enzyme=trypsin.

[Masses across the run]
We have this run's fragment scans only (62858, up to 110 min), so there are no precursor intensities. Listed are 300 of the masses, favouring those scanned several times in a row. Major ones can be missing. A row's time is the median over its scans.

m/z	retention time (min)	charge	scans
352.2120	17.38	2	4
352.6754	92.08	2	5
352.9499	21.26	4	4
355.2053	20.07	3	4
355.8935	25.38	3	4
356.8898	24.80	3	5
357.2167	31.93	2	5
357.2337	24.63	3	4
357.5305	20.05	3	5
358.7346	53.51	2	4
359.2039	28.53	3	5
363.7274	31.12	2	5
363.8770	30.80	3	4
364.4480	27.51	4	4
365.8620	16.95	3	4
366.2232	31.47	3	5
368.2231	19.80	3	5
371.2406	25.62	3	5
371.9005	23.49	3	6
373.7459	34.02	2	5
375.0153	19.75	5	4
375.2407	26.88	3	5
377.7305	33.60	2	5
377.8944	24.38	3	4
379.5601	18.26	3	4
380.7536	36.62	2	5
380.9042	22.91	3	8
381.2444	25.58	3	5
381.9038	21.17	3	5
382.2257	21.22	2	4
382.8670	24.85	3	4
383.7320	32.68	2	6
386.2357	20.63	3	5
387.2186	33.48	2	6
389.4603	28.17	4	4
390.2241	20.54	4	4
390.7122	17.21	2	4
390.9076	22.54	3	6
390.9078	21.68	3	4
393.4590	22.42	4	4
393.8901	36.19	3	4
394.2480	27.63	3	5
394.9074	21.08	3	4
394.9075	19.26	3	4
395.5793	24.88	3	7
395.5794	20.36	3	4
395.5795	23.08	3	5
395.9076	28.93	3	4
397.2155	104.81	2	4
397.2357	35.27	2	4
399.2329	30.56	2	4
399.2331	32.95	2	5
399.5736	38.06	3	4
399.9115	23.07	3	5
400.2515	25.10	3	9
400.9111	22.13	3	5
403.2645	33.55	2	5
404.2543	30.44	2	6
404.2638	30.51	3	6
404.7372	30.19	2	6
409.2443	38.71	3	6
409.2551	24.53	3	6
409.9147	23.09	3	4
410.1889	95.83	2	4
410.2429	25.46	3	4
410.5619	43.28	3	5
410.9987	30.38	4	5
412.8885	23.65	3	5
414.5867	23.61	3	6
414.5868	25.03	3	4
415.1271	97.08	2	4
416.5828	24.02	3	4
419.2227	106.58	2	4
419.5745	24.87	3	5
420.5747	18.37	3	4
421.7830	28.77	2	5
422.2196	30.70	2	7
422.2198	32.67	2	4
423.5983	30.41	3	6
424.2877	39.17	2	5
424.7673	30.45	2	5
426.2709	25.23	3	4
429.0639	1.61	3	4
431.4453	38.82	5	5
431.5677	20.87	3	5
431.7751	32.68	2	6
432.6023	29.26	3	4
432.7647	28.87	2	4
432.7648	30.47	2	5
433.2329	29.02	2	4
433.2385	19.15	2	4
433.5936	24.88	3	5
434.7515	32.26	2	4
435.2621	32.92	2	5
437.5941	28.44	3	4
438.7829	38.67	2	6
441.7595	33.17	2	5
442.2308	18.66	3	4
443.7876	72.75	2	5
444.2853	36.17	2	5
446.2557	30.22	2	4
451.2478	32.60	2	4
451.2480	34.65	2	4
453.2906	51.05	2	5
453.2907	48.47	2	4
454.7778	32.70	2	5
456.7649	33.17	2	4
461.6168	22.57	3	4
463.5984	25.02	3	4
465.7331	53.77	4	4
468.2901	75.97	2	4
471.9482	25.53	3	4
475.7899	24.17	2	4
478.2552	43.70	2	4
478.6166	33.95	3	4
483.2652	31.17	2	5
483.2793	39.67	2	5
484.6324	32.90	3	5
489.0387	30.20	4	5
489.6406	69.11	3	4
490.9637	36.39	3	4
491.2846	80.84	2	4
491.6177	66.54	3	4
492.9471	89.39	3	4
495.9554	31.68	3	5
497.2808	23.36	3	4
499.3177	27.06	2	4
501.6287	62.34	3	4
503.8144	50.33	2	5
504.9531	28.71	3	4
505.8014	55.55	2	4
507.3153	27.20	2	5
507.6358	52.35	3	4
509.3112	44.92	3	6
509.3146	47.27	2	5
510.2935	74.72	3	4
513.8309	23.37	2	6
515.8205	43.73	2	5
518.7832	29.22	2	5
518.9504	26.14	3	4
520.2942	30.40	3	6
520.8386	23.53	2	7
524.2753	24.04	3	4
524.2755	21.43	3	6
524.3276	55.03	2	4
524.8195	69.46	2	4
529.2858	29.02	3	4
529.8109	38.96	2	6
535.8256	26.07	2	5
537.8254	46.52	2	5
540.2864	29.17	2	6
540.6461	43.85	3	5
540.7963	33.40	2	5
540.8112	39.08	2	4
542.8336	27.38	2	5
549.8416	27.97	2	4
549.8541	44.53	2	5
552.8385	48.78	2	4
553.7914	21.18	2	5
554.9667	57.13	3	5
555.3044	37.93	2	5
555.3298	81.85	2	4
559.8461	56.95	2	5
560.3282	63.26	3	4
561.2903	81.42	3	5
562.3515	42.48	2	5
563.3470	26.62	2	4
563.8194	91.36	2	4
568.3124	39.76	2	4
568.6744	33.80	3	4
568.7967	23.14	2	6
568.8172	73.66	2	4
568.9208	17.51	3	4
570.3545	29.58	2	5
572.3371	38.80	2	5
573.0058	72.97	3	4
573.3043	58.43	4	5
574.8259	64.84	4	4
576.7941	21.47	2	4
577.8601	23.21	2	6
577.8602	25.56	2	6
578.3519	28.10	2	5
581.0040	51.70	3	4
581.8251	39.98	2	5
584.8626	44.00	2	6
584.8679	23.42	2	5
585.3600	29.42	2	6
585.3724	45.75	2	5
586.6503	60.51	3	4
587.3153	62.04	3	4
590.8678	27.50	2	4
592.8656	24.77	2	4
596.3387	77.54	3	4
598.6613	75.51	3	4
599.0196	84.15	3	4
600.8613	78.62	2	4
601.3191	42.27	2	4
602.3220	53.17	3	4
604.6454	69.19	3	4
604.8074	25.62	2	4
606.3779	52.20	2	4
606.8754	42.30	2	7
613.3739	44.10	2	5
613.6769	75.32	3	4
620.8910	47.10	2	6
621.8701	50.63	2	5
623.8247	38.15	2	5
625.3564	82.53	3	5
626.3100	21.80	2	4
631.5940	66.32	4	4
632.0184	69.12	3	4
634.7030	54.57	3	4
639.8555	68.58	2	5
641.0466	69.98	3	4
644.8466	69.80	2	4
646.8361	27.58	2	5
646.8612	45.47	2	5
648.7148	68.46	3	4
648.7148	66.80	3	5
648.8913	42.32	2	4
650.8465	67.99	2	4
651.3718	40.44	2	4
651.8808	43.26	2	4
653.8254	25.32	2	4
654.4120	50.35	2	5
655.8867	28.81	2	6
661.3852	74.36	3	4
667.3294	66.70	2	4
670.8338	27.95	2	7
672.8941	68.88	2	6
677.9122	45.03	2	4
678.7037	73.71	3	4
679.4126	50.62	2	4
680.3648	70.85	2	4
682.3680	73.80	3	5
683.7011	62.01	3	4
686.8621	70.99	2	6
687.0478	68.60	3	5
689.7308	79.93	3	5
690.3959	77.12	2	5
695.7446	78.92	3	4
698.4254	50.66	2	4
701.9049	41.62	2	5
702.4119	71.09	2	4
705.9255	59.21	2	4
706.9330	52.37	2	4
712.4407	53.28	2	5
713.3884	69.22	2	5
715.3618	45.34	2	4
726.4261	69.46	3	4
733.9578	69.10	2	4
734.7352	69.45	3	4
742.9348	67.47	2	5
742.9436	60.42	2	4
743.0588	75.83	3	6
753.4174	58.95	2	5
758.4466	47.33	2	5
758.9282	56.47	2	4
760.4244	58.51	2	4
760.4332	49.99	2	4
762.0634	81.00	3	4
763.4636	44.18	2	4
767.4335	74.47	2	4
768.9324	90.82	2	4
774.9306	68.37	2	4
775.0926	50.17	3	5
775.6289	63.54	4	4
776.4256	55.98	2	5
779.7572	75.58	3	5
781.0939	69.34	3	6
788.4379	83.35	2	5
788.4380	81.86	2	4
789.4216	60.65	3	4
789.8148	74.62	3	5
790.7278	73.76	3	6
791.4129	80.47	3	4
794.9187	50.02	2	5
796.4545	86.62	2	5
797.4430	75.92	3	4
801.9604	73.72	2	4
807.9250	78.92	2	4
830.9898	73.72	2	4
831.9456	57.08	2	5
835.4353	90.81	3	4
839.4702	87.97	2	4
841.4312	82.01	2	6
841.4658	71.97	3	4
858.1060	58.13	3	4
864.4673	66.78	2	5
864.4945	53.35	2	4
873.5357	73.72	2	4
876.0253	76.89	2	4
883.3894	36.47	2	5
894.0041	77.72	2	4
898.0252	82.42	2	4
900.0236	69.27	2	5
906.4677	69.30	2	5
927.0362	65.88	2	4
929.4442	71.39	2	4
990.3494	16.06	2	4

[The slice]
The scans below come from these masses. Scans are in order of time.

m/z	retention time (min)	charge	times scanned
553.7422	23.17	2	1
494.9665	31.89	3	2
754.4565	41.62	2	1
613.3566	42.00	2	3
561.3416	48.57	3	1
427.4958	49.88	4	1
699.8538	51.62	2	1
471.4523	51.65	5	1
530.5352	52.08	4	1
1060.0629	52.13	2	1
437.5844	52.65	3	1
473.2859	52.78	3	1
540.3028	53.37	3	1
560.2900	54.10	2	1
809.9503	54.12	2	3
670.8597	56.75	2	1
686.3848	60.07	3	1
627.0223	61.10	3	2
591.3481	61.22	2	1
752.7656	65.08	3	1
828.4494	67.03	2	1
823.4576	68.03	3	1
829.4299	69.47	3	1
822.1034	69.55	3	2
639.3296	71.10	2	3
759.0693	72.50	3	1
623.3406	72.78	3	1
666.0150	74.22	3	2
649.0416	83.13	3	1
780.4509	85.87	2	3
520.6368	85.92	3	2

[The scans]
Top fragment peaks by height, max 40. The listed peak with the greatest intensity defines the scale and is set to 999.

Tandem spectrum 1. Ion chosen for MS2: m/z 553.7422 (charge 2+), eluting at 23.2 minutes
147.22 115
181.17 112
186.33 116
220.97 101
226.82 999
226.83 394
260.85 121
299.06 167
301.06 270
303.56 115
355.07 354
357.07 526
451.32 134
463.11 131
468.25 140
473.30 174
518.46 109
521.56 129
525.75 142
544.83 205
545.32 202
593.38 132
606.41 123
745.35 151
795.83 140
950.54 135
Likeliest peptide: unidentified

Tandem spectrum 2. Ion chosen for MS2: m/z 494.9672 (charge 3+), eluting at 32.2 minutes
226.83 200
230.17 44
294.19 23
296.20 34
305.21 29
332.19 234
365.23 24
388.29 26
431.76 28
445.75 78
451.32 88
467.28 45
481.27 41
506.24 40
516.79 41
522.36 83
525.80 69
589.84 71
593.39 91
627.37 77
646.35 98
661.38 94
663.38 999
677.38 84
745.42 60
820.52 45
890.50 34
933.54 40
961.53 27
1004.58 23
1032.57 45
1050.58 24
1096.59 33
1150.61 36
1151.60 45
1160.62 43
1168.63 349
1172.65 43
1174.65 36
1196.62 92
Likeliest peptide: [TMTpro]-RSDVQAAK[TMTpro] - good
Explained peaks: 451.32 -> y(1), 522.36 -> y(2), 593.39 -> y(3), 820.52 -> y(5), 332.19 -> b(3)^2, 890.50 -> b(5), 445.75 -> b(5)^2, 961.53 -> b(6), 481.27 -> b(6)^2, 1032.57 -> b(7), 516.79 -> b(7)^2, 646.35 -> b(3)-NH3, 745.42 -> b(4)-NH3, 933.54 -> a(6), 1004.58 -> a(7), 305.21 -> tag ion

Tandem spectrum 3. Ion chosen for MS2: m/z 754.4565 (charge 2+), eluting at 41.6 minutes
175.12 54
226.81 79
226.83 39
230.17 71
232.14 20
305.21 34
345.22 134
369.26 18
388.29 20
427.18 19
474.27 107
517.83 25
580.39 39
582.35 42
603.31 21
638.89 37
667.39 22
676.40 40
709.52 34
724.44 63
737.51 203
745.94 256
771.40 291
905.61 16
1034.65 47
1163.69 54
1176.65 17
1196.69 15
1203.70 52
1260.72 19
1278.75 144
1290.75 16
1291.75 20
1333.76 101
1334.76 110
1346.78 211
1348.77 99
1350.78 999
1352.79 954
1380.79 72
Likeliest peptide: [TMTpro]-K[TMTpro]PAEELGR - firm
Explained peaks: 175.12 -> y(1), 232.14 -> y(2), 345.22 -> y(3), 474.27 -> y(4), 603.31 -> y(5), 771.40 -> y(7), 737.51 -> b(1), 905.61 -> b(3), 1034.65 -> b(4), 517.83 -> b(4)^2, 1163.69 -> b(5), 582.35 -> b(5)^2, 638.89 -> b(6)^2, 709.52 -> a(1), 745.94 -> prec-NH3^2, 427.18 -> int PAEE, 305.21 -> tag ion

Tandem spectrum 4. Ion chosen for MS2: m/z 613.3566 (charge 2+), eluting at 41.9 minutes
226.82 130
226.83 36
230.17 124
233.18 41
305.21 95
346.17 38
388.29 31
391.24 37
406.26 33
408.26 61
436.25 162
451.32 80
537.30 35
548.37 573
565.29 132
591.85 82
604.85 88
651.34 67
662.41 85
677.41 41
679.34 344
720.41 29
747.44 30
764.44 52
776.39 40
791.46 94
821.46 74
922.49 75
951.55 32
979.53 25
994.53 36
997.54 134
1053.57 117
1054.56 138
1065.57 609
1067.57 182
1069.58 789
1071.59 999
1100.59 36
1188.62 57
Likeliest peptide: [TMTpro]-TTGISVSTR - good
Explained peaks: 406.26 -> b(1), 677.41 -> b(4), 764.44 -> b(5), 346.17 -> y(3)-NH3, 604.85 -> prec-NH3^2, 305.21 -> tag ion

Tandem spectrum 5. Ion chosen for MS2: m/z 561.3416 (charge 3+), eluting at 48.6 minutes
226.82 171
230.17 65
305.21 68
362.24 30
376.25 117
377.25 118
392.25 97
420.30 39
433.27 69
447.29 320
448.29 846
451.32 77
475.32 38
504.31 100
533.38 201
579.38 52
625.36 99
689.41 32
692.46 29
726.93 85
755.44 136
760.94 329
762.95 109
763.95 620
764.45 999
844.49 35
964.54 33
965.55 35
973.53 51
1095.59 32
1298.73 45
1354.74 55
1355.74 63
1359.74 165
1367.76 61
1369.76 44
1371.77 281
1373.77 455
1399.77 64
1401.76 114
Likeliest peptide: [TMTpro]-GLTREELQK[TMTpro] - fair
Explained peaks: 451.32 -> y(1), 579.38 -> y(2), 692.46 -> y(3), 362.24 -> b(1), 475.32 -> b(2), 844.49 -> b(5)-NH3, 973.53 -> b(6)-NH3, 305.21 -> tag ion

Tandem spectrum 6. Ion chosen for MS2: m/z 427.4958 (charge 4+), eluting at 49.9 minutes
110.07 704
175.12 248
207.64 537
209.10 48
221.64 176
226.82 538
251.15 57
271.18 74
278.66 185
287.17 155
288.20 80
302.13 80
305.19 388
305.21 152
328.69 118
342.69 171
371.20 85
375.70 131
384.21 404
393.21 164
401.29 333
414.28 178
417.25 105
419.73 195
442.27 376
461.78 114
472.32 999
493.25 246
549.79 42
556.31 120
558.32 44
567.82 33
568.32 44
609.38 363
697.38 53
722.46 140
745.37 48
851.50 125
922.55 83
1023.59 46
Likeliest peptide: [TMTpro]-HNQTAELHALLR - firm
Explained peaks: 175.12 -> y(1), 288.20 -> y(2), 401.29 -> y(3), 472.32 -> y(4), 609.38 -> y(5), 305.19 -> y(5)^2, 722.46 -> y(6), 851.50 -> y(7), 922.55 -> y(8), 461.78 -> y(8)^2, 1023.59 -> y(9), 442.27 -> b(1), 221.64 -> b(1)^2, 556.31 -> b(2), 278.66 -> b(2)^2, 342.69 -> b(3)^2, 393.21 -> b(4)^2, 493.25 -> b(6)^2, 549.79 -> b(7)^2, 271.18 -> y(2)-NH3, 417.25 -> y(7)-H2O^2, 567.82 -> y(10)-NH3^2, 384.21 -> b(4)-H2O^2, 419.73 -> b(5)-H2O^2, 414.28 -> a(1), 209.10 -> int HA, 251.15 -> int LH, 302.13 -> int TAE, 110.07 -> H immonium, 305.21 -> tag ion, 568.32 -> y(10)-NH3^2 M+1

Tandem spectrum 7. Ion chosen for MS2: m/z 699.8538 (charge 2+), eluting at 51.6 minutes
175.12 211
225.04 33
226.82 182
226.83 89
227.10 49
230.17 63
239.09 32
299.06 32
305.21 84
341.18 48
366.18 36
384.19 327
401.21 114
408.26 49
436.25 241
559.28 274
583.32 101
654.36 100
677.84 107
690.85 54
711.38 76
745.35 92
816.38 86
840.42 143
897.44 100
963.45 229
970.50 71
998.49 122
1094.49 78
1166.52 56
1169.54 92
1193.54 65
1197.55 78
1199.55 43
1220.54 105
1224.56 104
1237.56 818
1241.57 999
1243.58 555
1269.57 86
Likeliest peptide: [TMTpro]-MFAGEGTPER - firm
Explained peaks: 175.12 -> y(1), 401.21 -> y(3), 559.28 -> y(5), 745.35 -> y(7), 816.38 -> y(8), 963.45 -> y(9), 436.25 -> b(1), 583.32 -> b(2), 654.36 -> b(3), 711.38 -> b(4), 840.42 -> b(5), 897.44 -> b(6), 998.49 -> b(7), 384.19 -> y(3)-NH3, 408.26 -> a(1), 970.50 -> a(7), 690.85 -> prec-H2O^2, 305.21 -> tag ion

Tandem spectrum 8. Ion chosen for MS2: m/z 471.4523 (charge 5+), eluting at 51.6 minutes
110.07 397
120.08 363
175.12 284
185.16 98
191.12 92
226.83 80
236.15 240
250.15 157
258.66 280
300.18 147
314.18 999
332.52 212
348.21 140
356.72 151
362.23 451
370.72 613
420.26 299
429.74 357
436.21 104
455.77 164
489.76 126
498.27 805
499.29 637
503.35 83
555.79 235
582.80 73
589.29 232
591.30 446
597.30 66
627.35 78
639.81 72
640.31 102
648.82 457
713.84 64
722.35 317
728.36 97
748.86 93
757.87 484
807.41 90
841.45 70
Likeliest peptide: [TMTpro]-GHQLVAFDADHIRPTTDR - firm
Explained peaks: 175.12 -> y(1), 589.29 -> y(5), 429.74 -> y(7)^2, 498.27 -> y(8)^2, 332.52 -> y(8)^3, 555.79 -> y(9)^2, 591.30 -> y(10)^2, 648.82 -> y(11)^2, 722.35 -> y(12)^2, 757.87 -> y(13)^2, 807.41 -> y(14)^2, 362.23 -> b(1), 499.29 -> b(2), 250.15 -> b(2)^2, 627.35 -> b(3), 314.18 -> b(3)^2, 370.72 -> b(4)^2, 420.26 -> b(5)^2, 455.77 -> b(6)^2, 728.36 -> y(6)-NH3, 841.45 -> y(7)-NH3, 489.76 -> y(8)-NH3^2, 582.80 -> y(10)-NH3^2, 639.81 -> y(11)-H2O^2, 640.31 -> y(11)-NH3^2, 713.84 -> y(12)-NH3^2, 748.86 -> y(13)-H2O^2, 110.07 -> H immonium, 120.08 -> F immonium

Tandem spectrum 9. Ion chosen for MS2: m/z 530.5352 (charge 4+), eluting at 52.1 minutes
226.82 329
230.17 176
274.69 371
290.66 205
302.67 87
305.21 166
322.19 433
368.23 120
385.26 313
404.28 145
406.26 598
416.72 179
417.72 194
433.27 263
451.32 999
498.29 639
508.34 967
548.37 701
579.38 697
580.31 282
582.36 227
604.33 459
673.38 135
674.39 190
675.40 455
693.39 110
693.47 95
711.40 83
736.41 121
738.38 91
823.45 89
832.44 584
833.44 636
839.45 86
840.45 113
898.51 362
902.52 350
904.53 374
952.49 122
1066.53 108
Likeliest peptide: [TMTpro]-VTSSGSENMTSSVPK[TMTpro] - firm
Explained peaks: 451.32 -> y(1), 548.37 -> y(2), 274.69 -> y(2)^2, 404.28 -> b(1), 736.41 -> b(5), 823.45 -> b(6), 952.49 -> b(7), 1066.53 -> b(8), 904.53 -> y(6)-H2O, 305.21 -> tag ion

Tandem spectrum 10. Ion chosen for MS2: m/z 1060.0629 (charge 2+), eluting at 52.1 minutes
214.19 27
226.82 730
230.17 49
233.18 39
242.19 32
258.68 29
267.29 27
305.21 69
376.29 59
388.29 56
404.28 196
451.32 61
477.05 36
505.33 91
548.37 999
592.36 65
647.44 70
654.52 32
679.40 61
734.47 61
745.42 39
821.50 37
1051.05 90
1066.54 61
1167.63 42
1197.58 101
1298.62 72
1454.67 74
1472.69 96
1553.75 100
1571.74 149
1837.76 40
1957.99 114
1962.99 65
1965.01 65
Same neutral mass as scan 9, in a different charge state and at about the same time. Shared peaks include scan 9's b(1), b(8), y(1) and y(2).
Likeliest peptide: [TMTpro]-VTSSGSENMTSSVPK[TMTpro] - firm
Explained peaks: 451.32 -> y(1), 548.37 -> y(2), 647.44 -> y(3), 734.47 -> y(4), 821.50 -> y(5), 1167.63 -> y(8), 404.28 -> b(1), 505.33 -> b(2), 592.36 -> b(3), 679.40 -> b(4), 1066.54 -> b(8), 1197.58 -> b(9), 1298.62 -> b(10), 1472.69 -> b(12), 1571.74 -> b(13), 1454.67 -> b(12)-H2O, 1553.75 -> b(13)-H2O, 376.29 -> a(1), 1051.05 -> prec-H2O^2, 305.21 -> tag ion

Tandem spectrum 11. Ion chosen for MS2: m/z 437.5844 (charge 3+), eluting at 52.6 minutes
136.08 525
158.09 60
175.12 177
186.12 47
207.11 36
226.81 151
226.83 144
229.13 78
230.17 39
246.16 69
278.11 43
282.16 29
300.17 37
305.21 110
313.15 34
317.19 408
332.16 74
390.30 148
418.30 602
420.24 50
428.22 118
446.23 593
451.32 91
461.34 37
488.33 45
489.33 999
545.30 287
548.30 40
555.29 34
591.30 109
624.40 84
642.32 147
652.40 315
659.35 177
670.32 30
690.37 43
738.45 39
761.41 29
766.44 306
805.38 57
Likeliest peptide: [TMTpro]-IAYNVEAAR - firm
Explained peaks: 175.12 -> y(1), 246.16 -> y(2), 317.19 -> y(3), 446.23 -> y(4), 545.30 -> y(5), 659.35 -> y(6), 418.30 -> b(1), 489.33 -> b(2), 652.40 -> b(3), 766.44 -> b(4), 158.09 -> y(1)-NH3, 229.13 -> y(2)-NH3, 300.17 -> y(3)-NH3, 428.22 -> y(4)-H2O, 642.32 -> y(6)-NH3, 805.38 -> y(7)-NH3, 390.30 -> a(1), 461.34 -> a(2), 624.40 -> a(3), 738.45 -> a(4), 278.11 -> int YN, 136.08 -> Y immonium, 305.21 -> tag ion

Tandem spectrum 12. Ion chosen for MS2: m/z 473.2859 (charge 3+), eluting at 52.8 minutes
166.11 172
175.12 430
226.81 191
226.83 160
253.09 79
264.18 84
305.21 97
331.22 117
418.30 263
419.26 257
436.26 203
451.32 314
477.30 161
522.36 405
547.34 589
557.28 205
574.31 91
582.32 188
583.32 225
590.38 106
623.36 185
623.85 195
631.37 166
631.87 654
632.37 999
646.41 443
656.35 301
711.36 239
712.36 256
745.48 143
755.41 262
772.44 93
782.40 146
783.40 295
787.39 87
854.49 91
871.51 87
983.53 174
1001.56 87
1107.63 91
Likeliest peptide: [TMTpro]-LEVVVNERR - firm
Explained peaks: 175.12 -> y(1), 331.22 -> y(2), 166.11 -> y(2)^2, 574.31 -> y(4), 772.44 -> y(6), 871.51 -> y(7), 436.26 -> y(7)^2, 418.30 -> b(1), 547.34 -> b(2), 646.41 -> b(3), 745.48 -> b(4), 557.28 -> y(4)-NH3, 656.35 -> y(5)-NH3, 755.41 -> y(6)-NH3, 854.49 -> y(7)-NH3, 983.53 -> y(8)-NH3, 305.21 -> tag ion

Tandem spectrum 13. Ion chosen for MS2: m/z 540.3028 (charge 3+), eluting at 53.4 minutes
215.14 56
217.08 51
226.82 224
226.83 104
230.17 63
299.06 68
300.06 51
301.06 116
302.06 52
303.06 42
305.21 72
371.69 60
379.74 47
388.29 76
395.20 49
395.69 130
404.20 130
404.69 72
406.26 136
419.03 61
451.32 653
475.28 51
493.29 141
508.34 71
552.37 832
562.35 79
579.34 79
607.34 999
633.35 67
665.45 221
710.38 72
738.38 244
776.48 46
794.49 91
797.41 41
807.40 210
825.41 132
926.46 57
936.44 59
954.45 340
Likeliest peptide: [TMTpro]-TSNMSELTK[TMTpro] - firm
Explained peaks: 451.32 -> y(1), 552.37 -> y(2), 665.45 -> y(3), 794.49 -> y(4), 406.26 -> b(1), 493.29 -> b(2), 607.34 -> b(3), 738.38 -> b(4), 825.41 -> b(5), 954.45 -> b(6), 776.48 -> y(4)-H2O, 475.28 -> b(2)-H2O, 807.40 -> b(5)-H2O, 936.44 -> b(6)-H2O, 579.34 -> a(3), 710.38 -> a(4), 797.41 -> a(5), 926.46 -> a(6), 215.14 -> int LT, 217.08 -> int SE, 305.21 -> tag ion

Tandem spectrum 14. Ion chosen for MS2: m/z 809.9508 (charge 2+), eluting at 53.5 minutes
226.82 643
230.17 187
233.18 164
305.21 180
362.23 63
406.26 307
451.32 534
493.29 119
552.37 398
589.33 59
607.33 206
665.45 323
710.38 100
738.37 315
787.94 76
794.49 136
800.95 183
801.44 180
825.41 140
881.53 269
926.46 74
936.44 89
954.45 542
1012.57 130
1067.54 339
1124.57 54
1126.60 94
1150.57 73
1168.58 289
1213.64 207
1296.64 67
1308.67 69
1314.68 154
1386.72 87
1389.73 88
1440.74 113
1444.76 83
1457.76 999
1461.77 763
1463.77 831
Same neutral mass as scan 13, in a different charge state and at about the same time. Recurring here: scan 13's b(3), b(4), b(5), b(6), y(1), y(2), y(3) and y(4).
Likeliest peptide: [TMTpro]-TSNMSELTK[TMTpro] - firm
Explained peaks: 451.32 -> y(1), 552.37 -> y(2), 665.45 -> y(3), 794.49 -> y(4), 881.53 -> y(5), 1012.57 -> y(6), 1126.60 -> y(7), 1213.64 -> y(8), 406.26 -> b(1), 493.29 -> b(2), 607.33 -> b(3), 738.37 -> b(4), 825.41 -> b(5), 954.45 -> b(6), 1067.54 -> b(7), 1168.58 -> b(8), 589.33 -> b(3)-H2O, 936.44 -> b(6)-H2O, 1150.57 -> b(8)-H2O, 710.38 -> a(4), 926.46 -> a(6), 800.95 -> prec-H2O^2, 801.44 -> prec-NH3^2, 305.21 -> tag ion

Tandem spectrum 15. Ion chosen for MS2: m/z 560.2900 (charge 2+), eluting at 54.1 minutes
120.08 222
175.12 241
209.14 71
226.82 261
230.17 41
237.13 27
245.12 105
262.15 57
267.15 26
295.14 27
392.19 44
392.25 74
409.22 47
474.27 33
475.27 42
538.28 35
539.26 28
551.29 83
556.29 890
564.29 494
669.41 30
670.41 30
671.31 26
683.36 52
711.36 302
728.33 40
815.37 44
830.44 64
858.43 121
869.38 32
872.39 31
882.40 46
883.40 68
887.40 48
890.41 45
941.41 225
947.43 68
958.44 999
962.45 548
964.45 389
Likeliest peptide: [TMTpro]-SGDFFSR - firm
Explained peaks: 175.12 -> y(1), 262.15 -> y(2), 409.22 -> y(3), 556.29 -> y(4), 671.31 -> y(5), 728.33 -> y(6), 392.25 -> b(1), 564.29 -> b(3), 711.36 -> b(4), 858.43 -> b(5), 245.12 -> y(2)-NH3, 392.19 -> y(3)-NH3, 538.28 -> y(4)-H2O, 539.26 -> y(4)-NH3, 683.36 -> a(4), 830.44 -> a(5), 551.29 -> prec-H2O^2, 267.15 -> int FF-CO, 295.14 -> int FF, 120.08 -> F immonium

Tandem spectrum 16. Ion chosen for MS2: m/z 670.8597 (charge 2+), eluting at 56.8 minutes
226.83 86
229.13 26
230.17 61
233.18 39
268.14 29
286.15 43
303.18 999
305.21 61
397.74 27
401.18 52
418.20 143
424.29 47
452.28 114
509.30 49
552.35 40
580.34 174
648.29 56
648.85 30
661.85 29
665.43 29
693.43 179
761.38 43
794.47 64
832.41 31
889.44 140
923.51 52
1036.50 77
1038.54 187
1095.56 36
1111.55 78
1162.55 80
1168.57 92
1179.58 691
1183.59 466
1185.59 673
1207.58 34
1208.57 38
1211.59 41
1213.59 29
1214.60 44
Likeliest peptide: [TMTpro]-FGAITEDGAR - firm
Explained peaks: 303.18 -> y(3), 418.20 -> y(4), 648.29 -> y(6), 761.38 -> y(7), 832.41 -> y(8), 889.44 -> y(9), 452.28 -> b(1), 509.30 -> b(2), 580.34 -> b(3), 693.43 -> b(4), 794.47 -> b(5), 923.51 -> b(6), 1038.54 -> b(7), 1095.56 -> b(8), 229.13 -> y(2)-NH3, 286.15 -> y(3)-NH3, 401.18 -> y(4)-NH3, 424.29 -> a(1), 552.35 -> a(3), 665.43 -> a(4), 661.85 -> prec-H2O^2, 305.21 -> tag ion

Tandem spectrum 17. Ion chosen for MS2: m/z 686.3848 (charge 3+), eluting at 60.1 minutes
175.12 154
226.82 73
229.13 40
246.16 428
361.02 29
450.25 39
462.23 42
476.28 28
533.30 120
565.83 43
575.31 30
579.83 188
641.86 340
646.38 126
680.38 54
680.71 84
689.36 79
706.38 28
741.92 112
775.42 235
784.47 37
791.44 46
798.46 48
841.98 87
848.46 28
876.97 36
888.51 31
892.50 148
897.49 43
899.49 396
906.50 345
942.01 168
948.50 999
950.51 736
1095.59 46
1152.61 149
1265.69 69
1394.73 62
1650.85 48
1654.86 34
Likeliest peptide: [TMTpro]-GNGIELGGRPINISEAR - firm
Explained peaks: 175.12 -> y(1), 246.16 -> y(2), 462.23 -> y(4), 575.31 -> y(5), 689.36 -> y(6), 899.49 -> y(8), 450.25 -> y(8)^2, 641.86 -> y(12)^2, 706.38 -> y(13)^2, 791.44 -> y(15)^2, 848.46 -> y(16)^2, 476.28 -> b(2), 533.30 -> b(3), 646.38 -> b(4), 775.42 -> b(5), 888.51 -> b(6), 579.83 -> b(9)^2, 741.92 -> b(12)^2, 798.46 -> b(13)^2, 841.98 -> b(14)^2, 906.50 -> b(15)^2, 229.13 -> y(2)-NH3, 1095.59 -> y(10)-NH3, 1152.61 -> y(11)-NH3, 1265.69 -> y(12)-NH3, 1394.73 -> y(13)-NH3, 897.49 -> b(15)-H2O^2, 680.38 -> prec-H2O^3, 680.71 -> prec-NH3^3

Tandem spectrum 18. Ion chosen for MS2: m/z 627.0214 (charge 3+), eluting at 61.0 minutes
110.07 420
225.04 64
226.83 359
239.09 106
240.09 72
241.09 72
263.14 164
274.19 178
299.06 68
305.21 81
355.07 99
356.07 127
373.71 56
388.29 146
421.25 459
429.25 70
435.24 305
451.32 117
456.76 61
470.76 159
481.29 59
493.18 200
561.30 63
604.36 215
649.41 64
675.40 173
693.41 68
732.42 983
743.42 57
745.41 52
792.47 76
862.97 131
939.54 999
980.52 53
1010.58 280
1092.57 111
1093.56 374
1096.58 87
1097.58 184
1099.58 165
Likeliest peptide: [TMTpro]-GLEAGHAPVQRPVPF - firm
Explained peaks: 263.14 -> y(2), 743.42 -> y(6), 939.54 -> y(8), 1010.58 -> y(9), 604.36 -> b(3), 675.40 -> b(4), 732.42 -> b(5), 435.24 -> b(6)^2, 470.76 -> b(7)^2, 481.29 -> int PVQR, 110.07 -> H immonium, 305.21 -> tag ion

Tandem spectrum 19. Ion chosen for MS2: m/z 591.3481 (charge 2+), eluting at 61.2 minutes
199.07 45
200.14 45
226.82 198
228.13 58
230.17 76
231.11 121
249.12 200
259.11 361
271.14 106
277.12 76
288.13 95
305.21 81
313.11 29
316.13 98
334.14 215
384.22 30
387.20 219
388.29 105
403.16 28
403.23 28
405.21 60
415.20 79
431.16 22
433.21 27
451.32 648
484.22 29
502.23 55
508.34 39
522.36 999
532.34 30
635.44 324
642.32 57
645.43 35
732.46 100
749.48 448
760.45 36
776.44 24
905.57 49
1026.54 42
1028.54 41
Likeliest peptide: EFGVNLAK[TMTpro] - firm
Explained peaks: 451.32 -> y(1), 522.36 -> y(2), 635.44 -> y(3), 749.48 -> y(4), 905.57 -> y(6), 277.12 -> b(2), 334.14 -> b(3), 433.21 -> b(4), 732.46 -> y(4)-NH3, 259.11 -> b(2)-H2O, 316.13 -> b(3)-H2O, 415.20 -> b(4)-H2O, 642.32 -> b(6)-H2O, 249.12 -> a(2), 405.21 -> a(4), 200.14 -> int NL-CO, 228.13 -> int NL, 271.14 -> int GVN, 384.22 -> int GVNL, 305.21 -> tag ion

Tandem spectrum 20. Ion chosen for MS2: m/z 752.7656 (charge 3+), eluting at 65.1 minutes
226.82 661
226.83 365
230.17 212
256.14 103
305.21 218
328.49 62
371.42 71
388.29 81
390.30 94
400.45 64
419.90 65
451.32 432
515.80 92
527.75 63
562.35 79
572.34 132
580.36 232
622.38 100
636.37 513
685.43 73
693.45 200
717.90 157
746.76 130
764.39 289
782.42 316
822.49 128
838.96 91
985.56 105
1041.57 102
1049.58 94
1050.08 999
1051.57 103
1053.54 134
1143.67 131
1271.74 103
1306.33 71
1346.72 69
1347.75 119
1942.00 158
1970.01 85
Likeliest peptide: [TMTpro]-LRQQQ[Deamidated]ALQYELEK[TMTpro] - tentative / [TMTpro]-LRQQ[Deamidated]QALQYELEK[TMTpro] - tentative / [TMTpro]-LRQ[Deamidated]QQALQYELEK[TMTpro] - speculative
The doubt is over which residue is modified.
Explained peaks, assuming the first: 451.32 -> y(1), 580.36 -> y(2), 693.45 -> y(3), 822.49 -> y(4), 985.56 -> y(5), 515.80 -> b(6)^2, 1143.67 -> b(7), 572.34 -> b(7)^2, 1271.74 -> b(8), 636.37 -> b(8)^2, 717.90 -> b(9)^2, 782.42 -> b(10)^2, 838.96 -> b(11)^2, 562.35 -> y(2)-H2O, 685.43 -> b(3)-NH3, 390.30 -> a(1), 746.76 -> prec-H2O^3, 305.21 -> tag ion

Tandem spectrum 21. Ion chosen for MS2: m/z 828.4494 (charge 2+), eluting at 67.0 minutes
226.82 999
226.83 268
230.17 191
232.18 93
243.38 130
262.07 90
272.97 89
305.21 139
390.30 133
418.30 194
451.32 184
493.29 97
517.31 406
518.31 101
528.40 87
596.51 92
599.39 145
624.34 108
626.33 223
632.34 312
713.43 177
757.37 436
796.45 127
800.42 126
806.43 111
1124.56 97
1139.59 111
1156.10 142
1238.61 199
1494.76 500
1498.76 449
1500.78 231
Likeliest peptide: [TMTpro]-LNYTIDDTLQR - firm
Explained peaks: 517.31 -> y(4), 632.34 -> y(5), 1124.56 -> y(9), 1238.61 -> y(10), 418.30 -> b(1), 796.45 -> b(4), 1139.59 -> b(7), 390.30 -> a(1), 305.21 -> tag ion

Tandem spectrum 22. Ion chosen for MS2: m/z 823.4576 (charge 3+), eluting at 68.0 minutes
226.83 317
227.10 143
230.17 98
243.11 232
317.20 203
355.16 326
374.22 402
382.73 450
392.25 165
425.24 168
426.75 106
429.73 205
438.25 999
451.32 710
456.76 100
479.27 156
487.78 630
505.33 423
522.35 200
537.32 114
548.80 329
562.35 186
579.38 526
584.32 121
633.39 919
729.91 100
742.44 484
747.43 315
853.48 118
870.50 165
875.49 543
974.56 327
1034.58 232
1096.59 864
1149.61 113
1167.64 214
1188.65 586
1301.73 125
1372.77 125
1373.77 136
Likeliest peptide: [TMTpro]-SLQNQVVDIAPEQYQK[TMTpro] - firm
Explained peaks: 451.32 -> y(1), 579.38 -> y(2), 742.44 -> y(3), 870.50 -> y(4), 1096.59 -> y(6), 548.80 -> y(6)^2, 1167.64 -> y(7), 584.32 -> y(7)^2, 392.25 -> b(1), 505.33 -> b(2), 633.39 -> b(3), 747.43 -> b(4), 875.49 -> b(5), 974.56 -> b(6), 1188.65 -> b(8), 1301.73 -> b(9), 1372.77 -> b(10), 562.35 -> y(2)-NH3, 853.48 -> y(4)-NH3, 227.10 -> int PE, 243.11 -> int QN, 355.16 -> int PEQ, 1373.77 -> b(10) M+1

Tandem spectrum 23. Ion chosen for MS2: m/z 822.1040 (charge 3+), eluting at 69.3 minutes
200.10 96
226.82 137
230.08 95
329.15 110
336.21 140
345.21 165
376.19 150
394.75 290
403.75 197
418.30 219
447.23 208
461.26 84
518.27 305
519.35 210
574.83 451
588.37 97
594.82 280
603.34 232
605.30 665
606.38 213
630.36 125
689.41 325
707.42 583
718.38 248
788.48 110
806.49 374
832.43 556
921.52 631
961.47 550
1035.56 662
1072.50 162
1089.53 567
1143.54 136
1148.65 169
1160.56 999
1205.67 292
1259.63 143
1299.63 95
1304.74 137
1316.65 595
Likeliest peptide: [TMTpro]-LTSTVDNLGVAQENLSAANSR - firm
Explained peaks: 376.19 -> y(3), 447.23 -> y(4), 518.27 -> y(5), 605.30 -> y(6), 718.38 -> y(7), 832.43 -> y(8), 961.47 -> y(9), 1089.53 -> y(10), 1160.56 -> y(11), 1259.63 -> y(12), 1316.65 -> y(13), 418.30 -> b(1), 519.35 -> b(2), 606.38 -> b(3), 707.42 -> b(4), 806.49 -> b(5), 921.52 -> b(6), 1035.56 -> b(7), 1148.65 -> b(8), 1205.67 -> b(9), 1304.74 -> b(10), 1072.50 -> y(10)-NH3, 1143.54 -> y(11)-NH3, 1299.63 -> y(13)-NH3, 588.37 -> b(3)-H2O, 689.41 -> b(4)-H2O, 788.48 -> b(5)-H2O, 200.10 -> int AQ, 230.08 -> int DN, 329.15 -> int VDN

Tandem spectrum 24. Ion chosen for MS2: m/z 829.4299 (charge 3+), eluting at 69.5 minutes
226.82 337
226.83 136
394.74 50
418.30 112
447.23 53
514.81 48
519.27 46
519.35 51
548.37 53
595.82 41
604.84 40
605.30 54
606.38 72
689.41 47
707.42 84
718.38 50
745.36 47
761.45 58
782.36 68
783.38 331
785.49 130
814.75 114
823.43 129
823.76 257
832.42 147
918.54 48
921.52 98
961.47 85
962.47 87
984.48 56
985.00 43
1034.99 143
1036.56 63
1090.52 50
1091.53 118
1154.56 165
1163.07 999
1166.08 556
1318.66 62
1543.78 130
Likeliest peptide: [TMTpro]-LTSTVDNLGVAQENLSAANSR with a sodium ion in place of a proton (+21.982 Da); the site is not settled - tentative
Explained peaks: 447.23 -> y(4), 605.30 -> y(6), 718.38 -> y(7), 832.42 -> y(8), 783.38 -> y(15)^2, 984.48 -> y(19)^2, 1034.99 -> y(20)^2, 418.30 -> b(1), 519.35 -> b(2), 606.38 -> b(3), 707.42 -> b(4), 921.52 -> b(6), 689.41 -> b(4)-H2O, 823.43 -> prec-H2O^3, 823.76 -> prec-NH3^3

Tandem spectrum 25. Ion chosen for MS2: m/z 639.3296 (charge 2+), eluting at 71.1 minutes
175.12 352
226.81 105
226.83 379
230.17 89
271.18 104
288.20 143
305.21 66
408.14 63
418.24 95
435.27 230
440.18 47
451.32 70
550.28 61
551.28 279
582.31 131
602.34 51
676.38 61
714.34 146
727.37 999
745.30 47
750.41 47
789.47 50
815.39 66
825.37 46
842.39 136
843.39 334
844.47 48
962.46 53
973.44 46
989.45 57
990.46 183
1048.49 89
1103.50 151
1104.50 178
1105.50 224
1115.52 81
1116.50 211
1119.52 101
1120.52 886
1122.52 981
Likeliest peptide: [TMTpro]-MDYEFLR - firm
Explained peaks: 175.12 -> y(1), 288.20 -> y(2), 435.27 -> y(3), 727.37 -> y(5), 842.39 -> y(6), 551.28 -> b(2), 714.34 -> b(3), 843.39 -> b(4), 990.46 -> b(5), 271.18 -> y(2)-NH3, 418.24 -> y(3)-NH3, 825.37 -> b(4)-H2O, 815.39 -> a(4), 962.46 -> a(5), 408.14 -> int DYE, 440.18 -> int YEF, 305.21 -> tag ion
Probably mixed in: [TMTpro]-ELEIWAGR, charge 2, m/z 639.36; its peaks: 602.34 -> y(5), 676.38 -> b(3), 789.47 -> b(4), 844.47 -> y(7)

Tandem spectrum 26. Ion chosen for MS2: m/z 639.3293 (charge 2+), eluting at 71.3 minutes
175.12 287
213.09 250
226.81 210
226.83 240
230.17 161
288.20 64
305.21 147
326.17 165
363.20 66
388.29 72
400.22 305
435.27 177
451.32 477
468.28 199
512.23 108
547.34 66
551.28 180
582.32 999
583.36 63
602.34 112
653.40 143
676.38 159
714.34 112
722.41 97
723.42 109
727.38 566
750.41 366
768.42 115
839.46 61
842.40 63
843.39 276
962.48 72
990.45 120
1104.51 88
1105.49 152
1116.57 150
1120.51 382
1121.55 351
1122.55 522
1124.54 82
Same precursor as scan 25 and at about the same time. Shared peaks include that scan's b(3), b(4), b(5), y(1), y(2), y(3), y(5) and y(6).
Likeliest peptide: [TMTpro]-MDYEFLR - firm
Explained peaks: 175.12 -> y(1), 288.20 -> y(2), 435.27 -> y(3), 727.38 -> y(5), 842.40 -> y(6), 551.28 -> b(2), 714.34 -> b(3), 843.39 -> b(4), 990.45 -> b(5), 305.21 -> tag ion
Probably mixed in: [TMTpro]-YNPAPDLADAMK[TMTpro], charge 3, m/z 638.68; its peaks: 451.32 -> y(1), 582.32 -> b(2), 653.40 -> y(3), 750.41 -> b(4), 768.42 -> y(4), 839.46 -> y(5)

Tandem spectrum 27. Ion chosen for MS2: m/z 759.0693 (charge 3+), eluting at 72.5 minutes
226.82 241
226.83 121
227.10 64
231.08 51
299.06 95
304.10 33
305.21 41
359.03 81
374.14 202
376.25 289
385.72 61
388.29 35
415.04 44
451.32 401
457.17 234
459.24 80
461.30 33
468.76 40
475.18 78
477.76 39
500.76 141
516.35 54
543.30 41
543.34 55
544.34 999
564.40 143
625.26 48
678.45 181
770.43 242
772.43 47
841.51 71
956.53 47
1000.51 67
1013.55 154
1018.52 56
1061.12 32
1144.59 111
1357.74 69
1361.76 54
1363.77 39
Likeliest peptide: [TMTpro]-APAPEM[Oxidation]TIMGDYNLK[TMTpro] - firm
Explained peaks: 451.32 -> y(1), 564.40 -> y(2), 678.45 -> y(3), 841.51 -> y(4), 956.53 -> y(5), 1013.55 -> y(6), 1144.59 -> y(7), 376.25 -> b(1), 544.34 -> b(3), 770.43 -> b(5), 1018.52 -> b(7), 1000.51 -> b(7)-H2O, 516.35 -> a(3), 227.10 -> int PE, 304.10 -> int MGD, 374.14 -> int PEM[Oxidation], 475.18 -> int PEM[Oxidation]T, 305.21 -> tag ion

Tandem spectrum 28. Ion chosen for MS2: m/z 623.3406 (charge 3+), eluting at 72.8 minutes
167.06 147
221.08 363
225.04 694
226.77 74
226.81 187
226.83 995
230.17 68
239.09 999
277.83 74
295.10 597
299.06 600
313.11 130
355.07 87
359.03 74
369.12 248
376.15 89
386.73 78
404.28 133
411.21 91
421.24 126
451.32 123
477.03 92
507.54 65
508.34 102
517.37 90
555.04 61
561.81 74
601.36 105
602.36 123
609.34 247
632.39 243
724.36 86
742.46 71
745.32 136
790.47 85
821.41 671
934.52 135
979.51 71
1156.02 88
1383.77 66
Likeliest peptide: [TMTpro]-VLDTGSGIPDYALSR - firm
Explained peaks: 609.34 -> y(5), 724.36 -> y(6), 821.41 -> y(7), 411.21 -> y(7)^2, 404.28 -> b(1), 517.37 -> b(2), 632.39 -> b(3), 790.47 -> b(5), 934.52 -> b(7), 376.15 -> int PDY

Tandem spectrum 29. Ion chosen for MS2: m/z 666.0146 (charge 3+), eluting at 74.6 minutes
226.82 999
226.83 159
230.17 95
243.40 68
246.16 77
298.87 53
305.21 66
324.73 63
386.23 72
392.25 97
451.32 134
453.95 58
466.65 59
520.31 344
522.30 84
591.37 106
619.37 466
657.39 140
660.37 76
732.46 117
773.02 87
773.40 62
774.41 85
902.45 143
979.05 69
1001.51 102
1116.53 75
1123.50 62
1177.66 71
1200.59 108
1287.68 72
Likeliest peptide: [TMTpro]-SQVIM[Oxidation]DVENHLYAR isolated at M+1 - good / [TMTpro]-SQVIM[Oxidation]DVENHIYAR isolated at M+1 - speculative
Mass alone cannot separate the I and L versions.
Explained peaks, assuming the first: 246.16 -> y(2), 522.30 -> y(4), 773.40 -> y(6), 902.45 -> y(7), 1001.51 -> y(8), 1116.53 -> y(9), 392.25 -> b(1), 520.31 -> b(2), 619.37 -> b(3), 732.46 -> b(4), 591.37 -> a(3), 305.21 -> tag ion

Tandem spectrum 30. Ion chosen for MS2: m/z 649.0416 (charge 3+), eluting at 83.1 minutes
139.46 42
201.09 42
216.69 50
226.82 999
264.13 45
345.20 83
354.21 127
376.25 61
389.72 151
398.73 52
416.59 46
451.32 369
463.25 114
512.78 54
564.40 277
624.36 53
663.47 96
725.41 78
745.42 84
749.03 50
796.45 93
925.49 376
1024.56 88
Likeliest peptide: [TMTpro]-AFTTAEVEEVLK[TMTpro] - firm
Explained peaks: 451.32 -> y(1), 564.40 -> y(2), 663.47 -> y(3), 376.25 -> b(1), 624.36 -> b(3), 725.41 -> b(4), 796.45 -> b(5), 925.49 -> b(6), 1024.56 -> b(7), 201.09 -> int AE

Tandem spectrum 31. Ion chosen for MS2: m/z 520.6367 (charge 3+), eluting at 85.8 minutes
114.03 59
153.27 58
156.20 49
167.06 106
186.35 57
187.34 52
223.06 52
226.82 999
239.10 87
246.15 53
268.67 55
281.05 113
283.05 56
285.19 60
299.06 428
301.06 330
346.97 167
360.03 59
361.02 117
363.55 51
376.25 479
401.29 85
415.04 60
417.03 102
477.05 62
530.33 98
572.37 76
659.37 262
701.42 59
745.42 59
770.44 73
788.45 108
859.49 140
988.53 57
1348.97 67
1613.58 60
Likeliest peptide: [TMTpro]-APVESLEELIR - firm
Explained peaks: 401.29 -> y(3), 530.33 -> y(4), 659.37 -> y(5), 859.49 -> y(7), 988.53 -> y(8), 376.25 -> b(1), 572.37 -> b(3), 701.42 -> b(4), 788.45 -> b(5), 770.44 -> b(5)-H2O

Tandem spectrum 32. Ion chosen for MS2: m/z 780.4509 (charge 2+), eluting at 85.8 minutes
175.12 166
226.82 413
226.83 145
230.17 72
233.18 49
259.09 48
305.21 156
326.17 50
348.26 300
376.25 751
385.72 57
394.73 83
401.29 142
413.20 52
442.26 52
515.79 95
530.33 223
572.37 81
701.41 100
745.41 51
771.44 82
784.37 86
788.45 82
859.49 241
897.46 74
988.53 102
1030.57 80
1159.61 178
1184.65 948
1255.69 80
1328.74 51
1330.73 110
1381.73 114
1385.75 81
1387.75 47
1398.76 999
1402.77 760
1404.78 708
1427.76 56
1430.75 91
Same neutral mass as scan 31, in a different charge state and at about the same time. Shared peaks include scan 31's b(1), b(3), b(4), b(5), y(3), y(4), y(7) and y(8).
Likeliest peptide: [TMTpro]-APVESLEELIR - firm
Explained peaks: 175.12 -> y(1), 401.29 -> y(3), 530.33 -> y(4), 859.49 -> y(7), 988.53 -> y(8), 1184.65 -> y(10), 376.25 -> b(1), 572.37 -> b(3), 701.41 -> b(4), 788.45 -> b(5), 1030.57 -> b(7), 1159.61 -> b(8), 348.26 -> a(1), 771.44 -> prec-H2O^2, 259.09 -> int EE, 326.17 -> int PVE, 413.20 -> int PVES, 305.21 -> tag ion

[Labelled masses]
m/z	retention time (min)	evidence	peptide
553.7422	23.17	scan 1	unknown
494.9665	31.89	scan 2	[TMTpro]-RSDVQAAK[TMTpro]
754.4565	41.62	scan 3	[TMTpro]-K[TMTpro]PAEELGR
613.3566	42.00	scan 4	[TMTpro]-TTGISVSTR
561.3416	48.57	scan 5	[TMTpro]-GLTREELQK[TMTpro] (uncertain)
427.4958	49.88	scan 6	[TMTpro]-HNQTAELHALLR
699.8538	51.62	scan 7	[TMTpro]-MFAGEGTPER
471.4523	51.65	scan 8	[TMTpro]-GHQLVAFDADHIRPTTDR
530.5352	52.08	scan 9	[TMTpro]-VTSSGSENMTSSVPK[TMTpro]
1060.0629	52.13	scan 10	[TMTpro]-VTSSGSENMTSSVPK[TMTpro]
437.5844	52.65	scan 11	[TMTpro]-IAYNVEAAR
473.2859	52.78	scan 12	[TMTpro]-LEVVVNERR
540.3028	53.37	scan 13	[TMTpro]-TSNMSELTK[TMTpro]
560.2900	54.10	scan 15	[TMTpro]-SGDFFSR
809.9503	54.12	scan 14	[TMTpro]-TSNMSELTK[TMTpro]
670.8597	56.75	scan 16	[TMTpro]-FGAITEDGAR
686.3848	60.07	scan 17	[TMTpro]-GNGIELGGRPINISEAR
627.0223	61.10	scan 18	[TMTpro]-GLEAGHAPVQRPVPF
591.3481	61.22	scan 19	EFGVNLAK[TMTpro]
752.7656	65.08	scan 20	[TMTpro]-LRQQQ[Deamidated]ALQYELEK[TMTpro] (site uncertain)
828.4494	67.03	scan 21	[TMTpro]-LNYTIDDTLQR
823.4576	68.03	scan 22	[TMTpro]-SLQNQVVDIAPEQYQK[TMTpro]
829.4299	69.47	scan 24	[TMTpro]-LTSTVDNLGVAQENLSAANSR plus a sodium ion in place of a proton (+21.982 Da), site not determined (only a guess)
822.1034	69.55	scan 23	[TMTpro]-LTSTVDNLGVAQENLSAANSR
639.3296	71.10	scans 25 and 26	[TMTpro]-MDYEFLR
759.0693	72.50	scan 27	[TMTpro]-APAPEM[Oxidation]TIMGDYNLK[TMTpro]
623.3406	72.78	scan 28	[TMTpro]-VLDTGSGIPDYALSR
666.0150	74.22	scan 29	[TMTpro]-SQVIM[Oxidation]DVENHLYAR isolated at M+1
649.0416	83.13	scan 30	[TMTpro]-AFTTAEVEEVLK[TMTpro]
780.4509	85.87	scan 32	[TMTpro]-APVESLEELIR
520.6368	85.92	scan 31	[TMTpro]-APVESLEELIR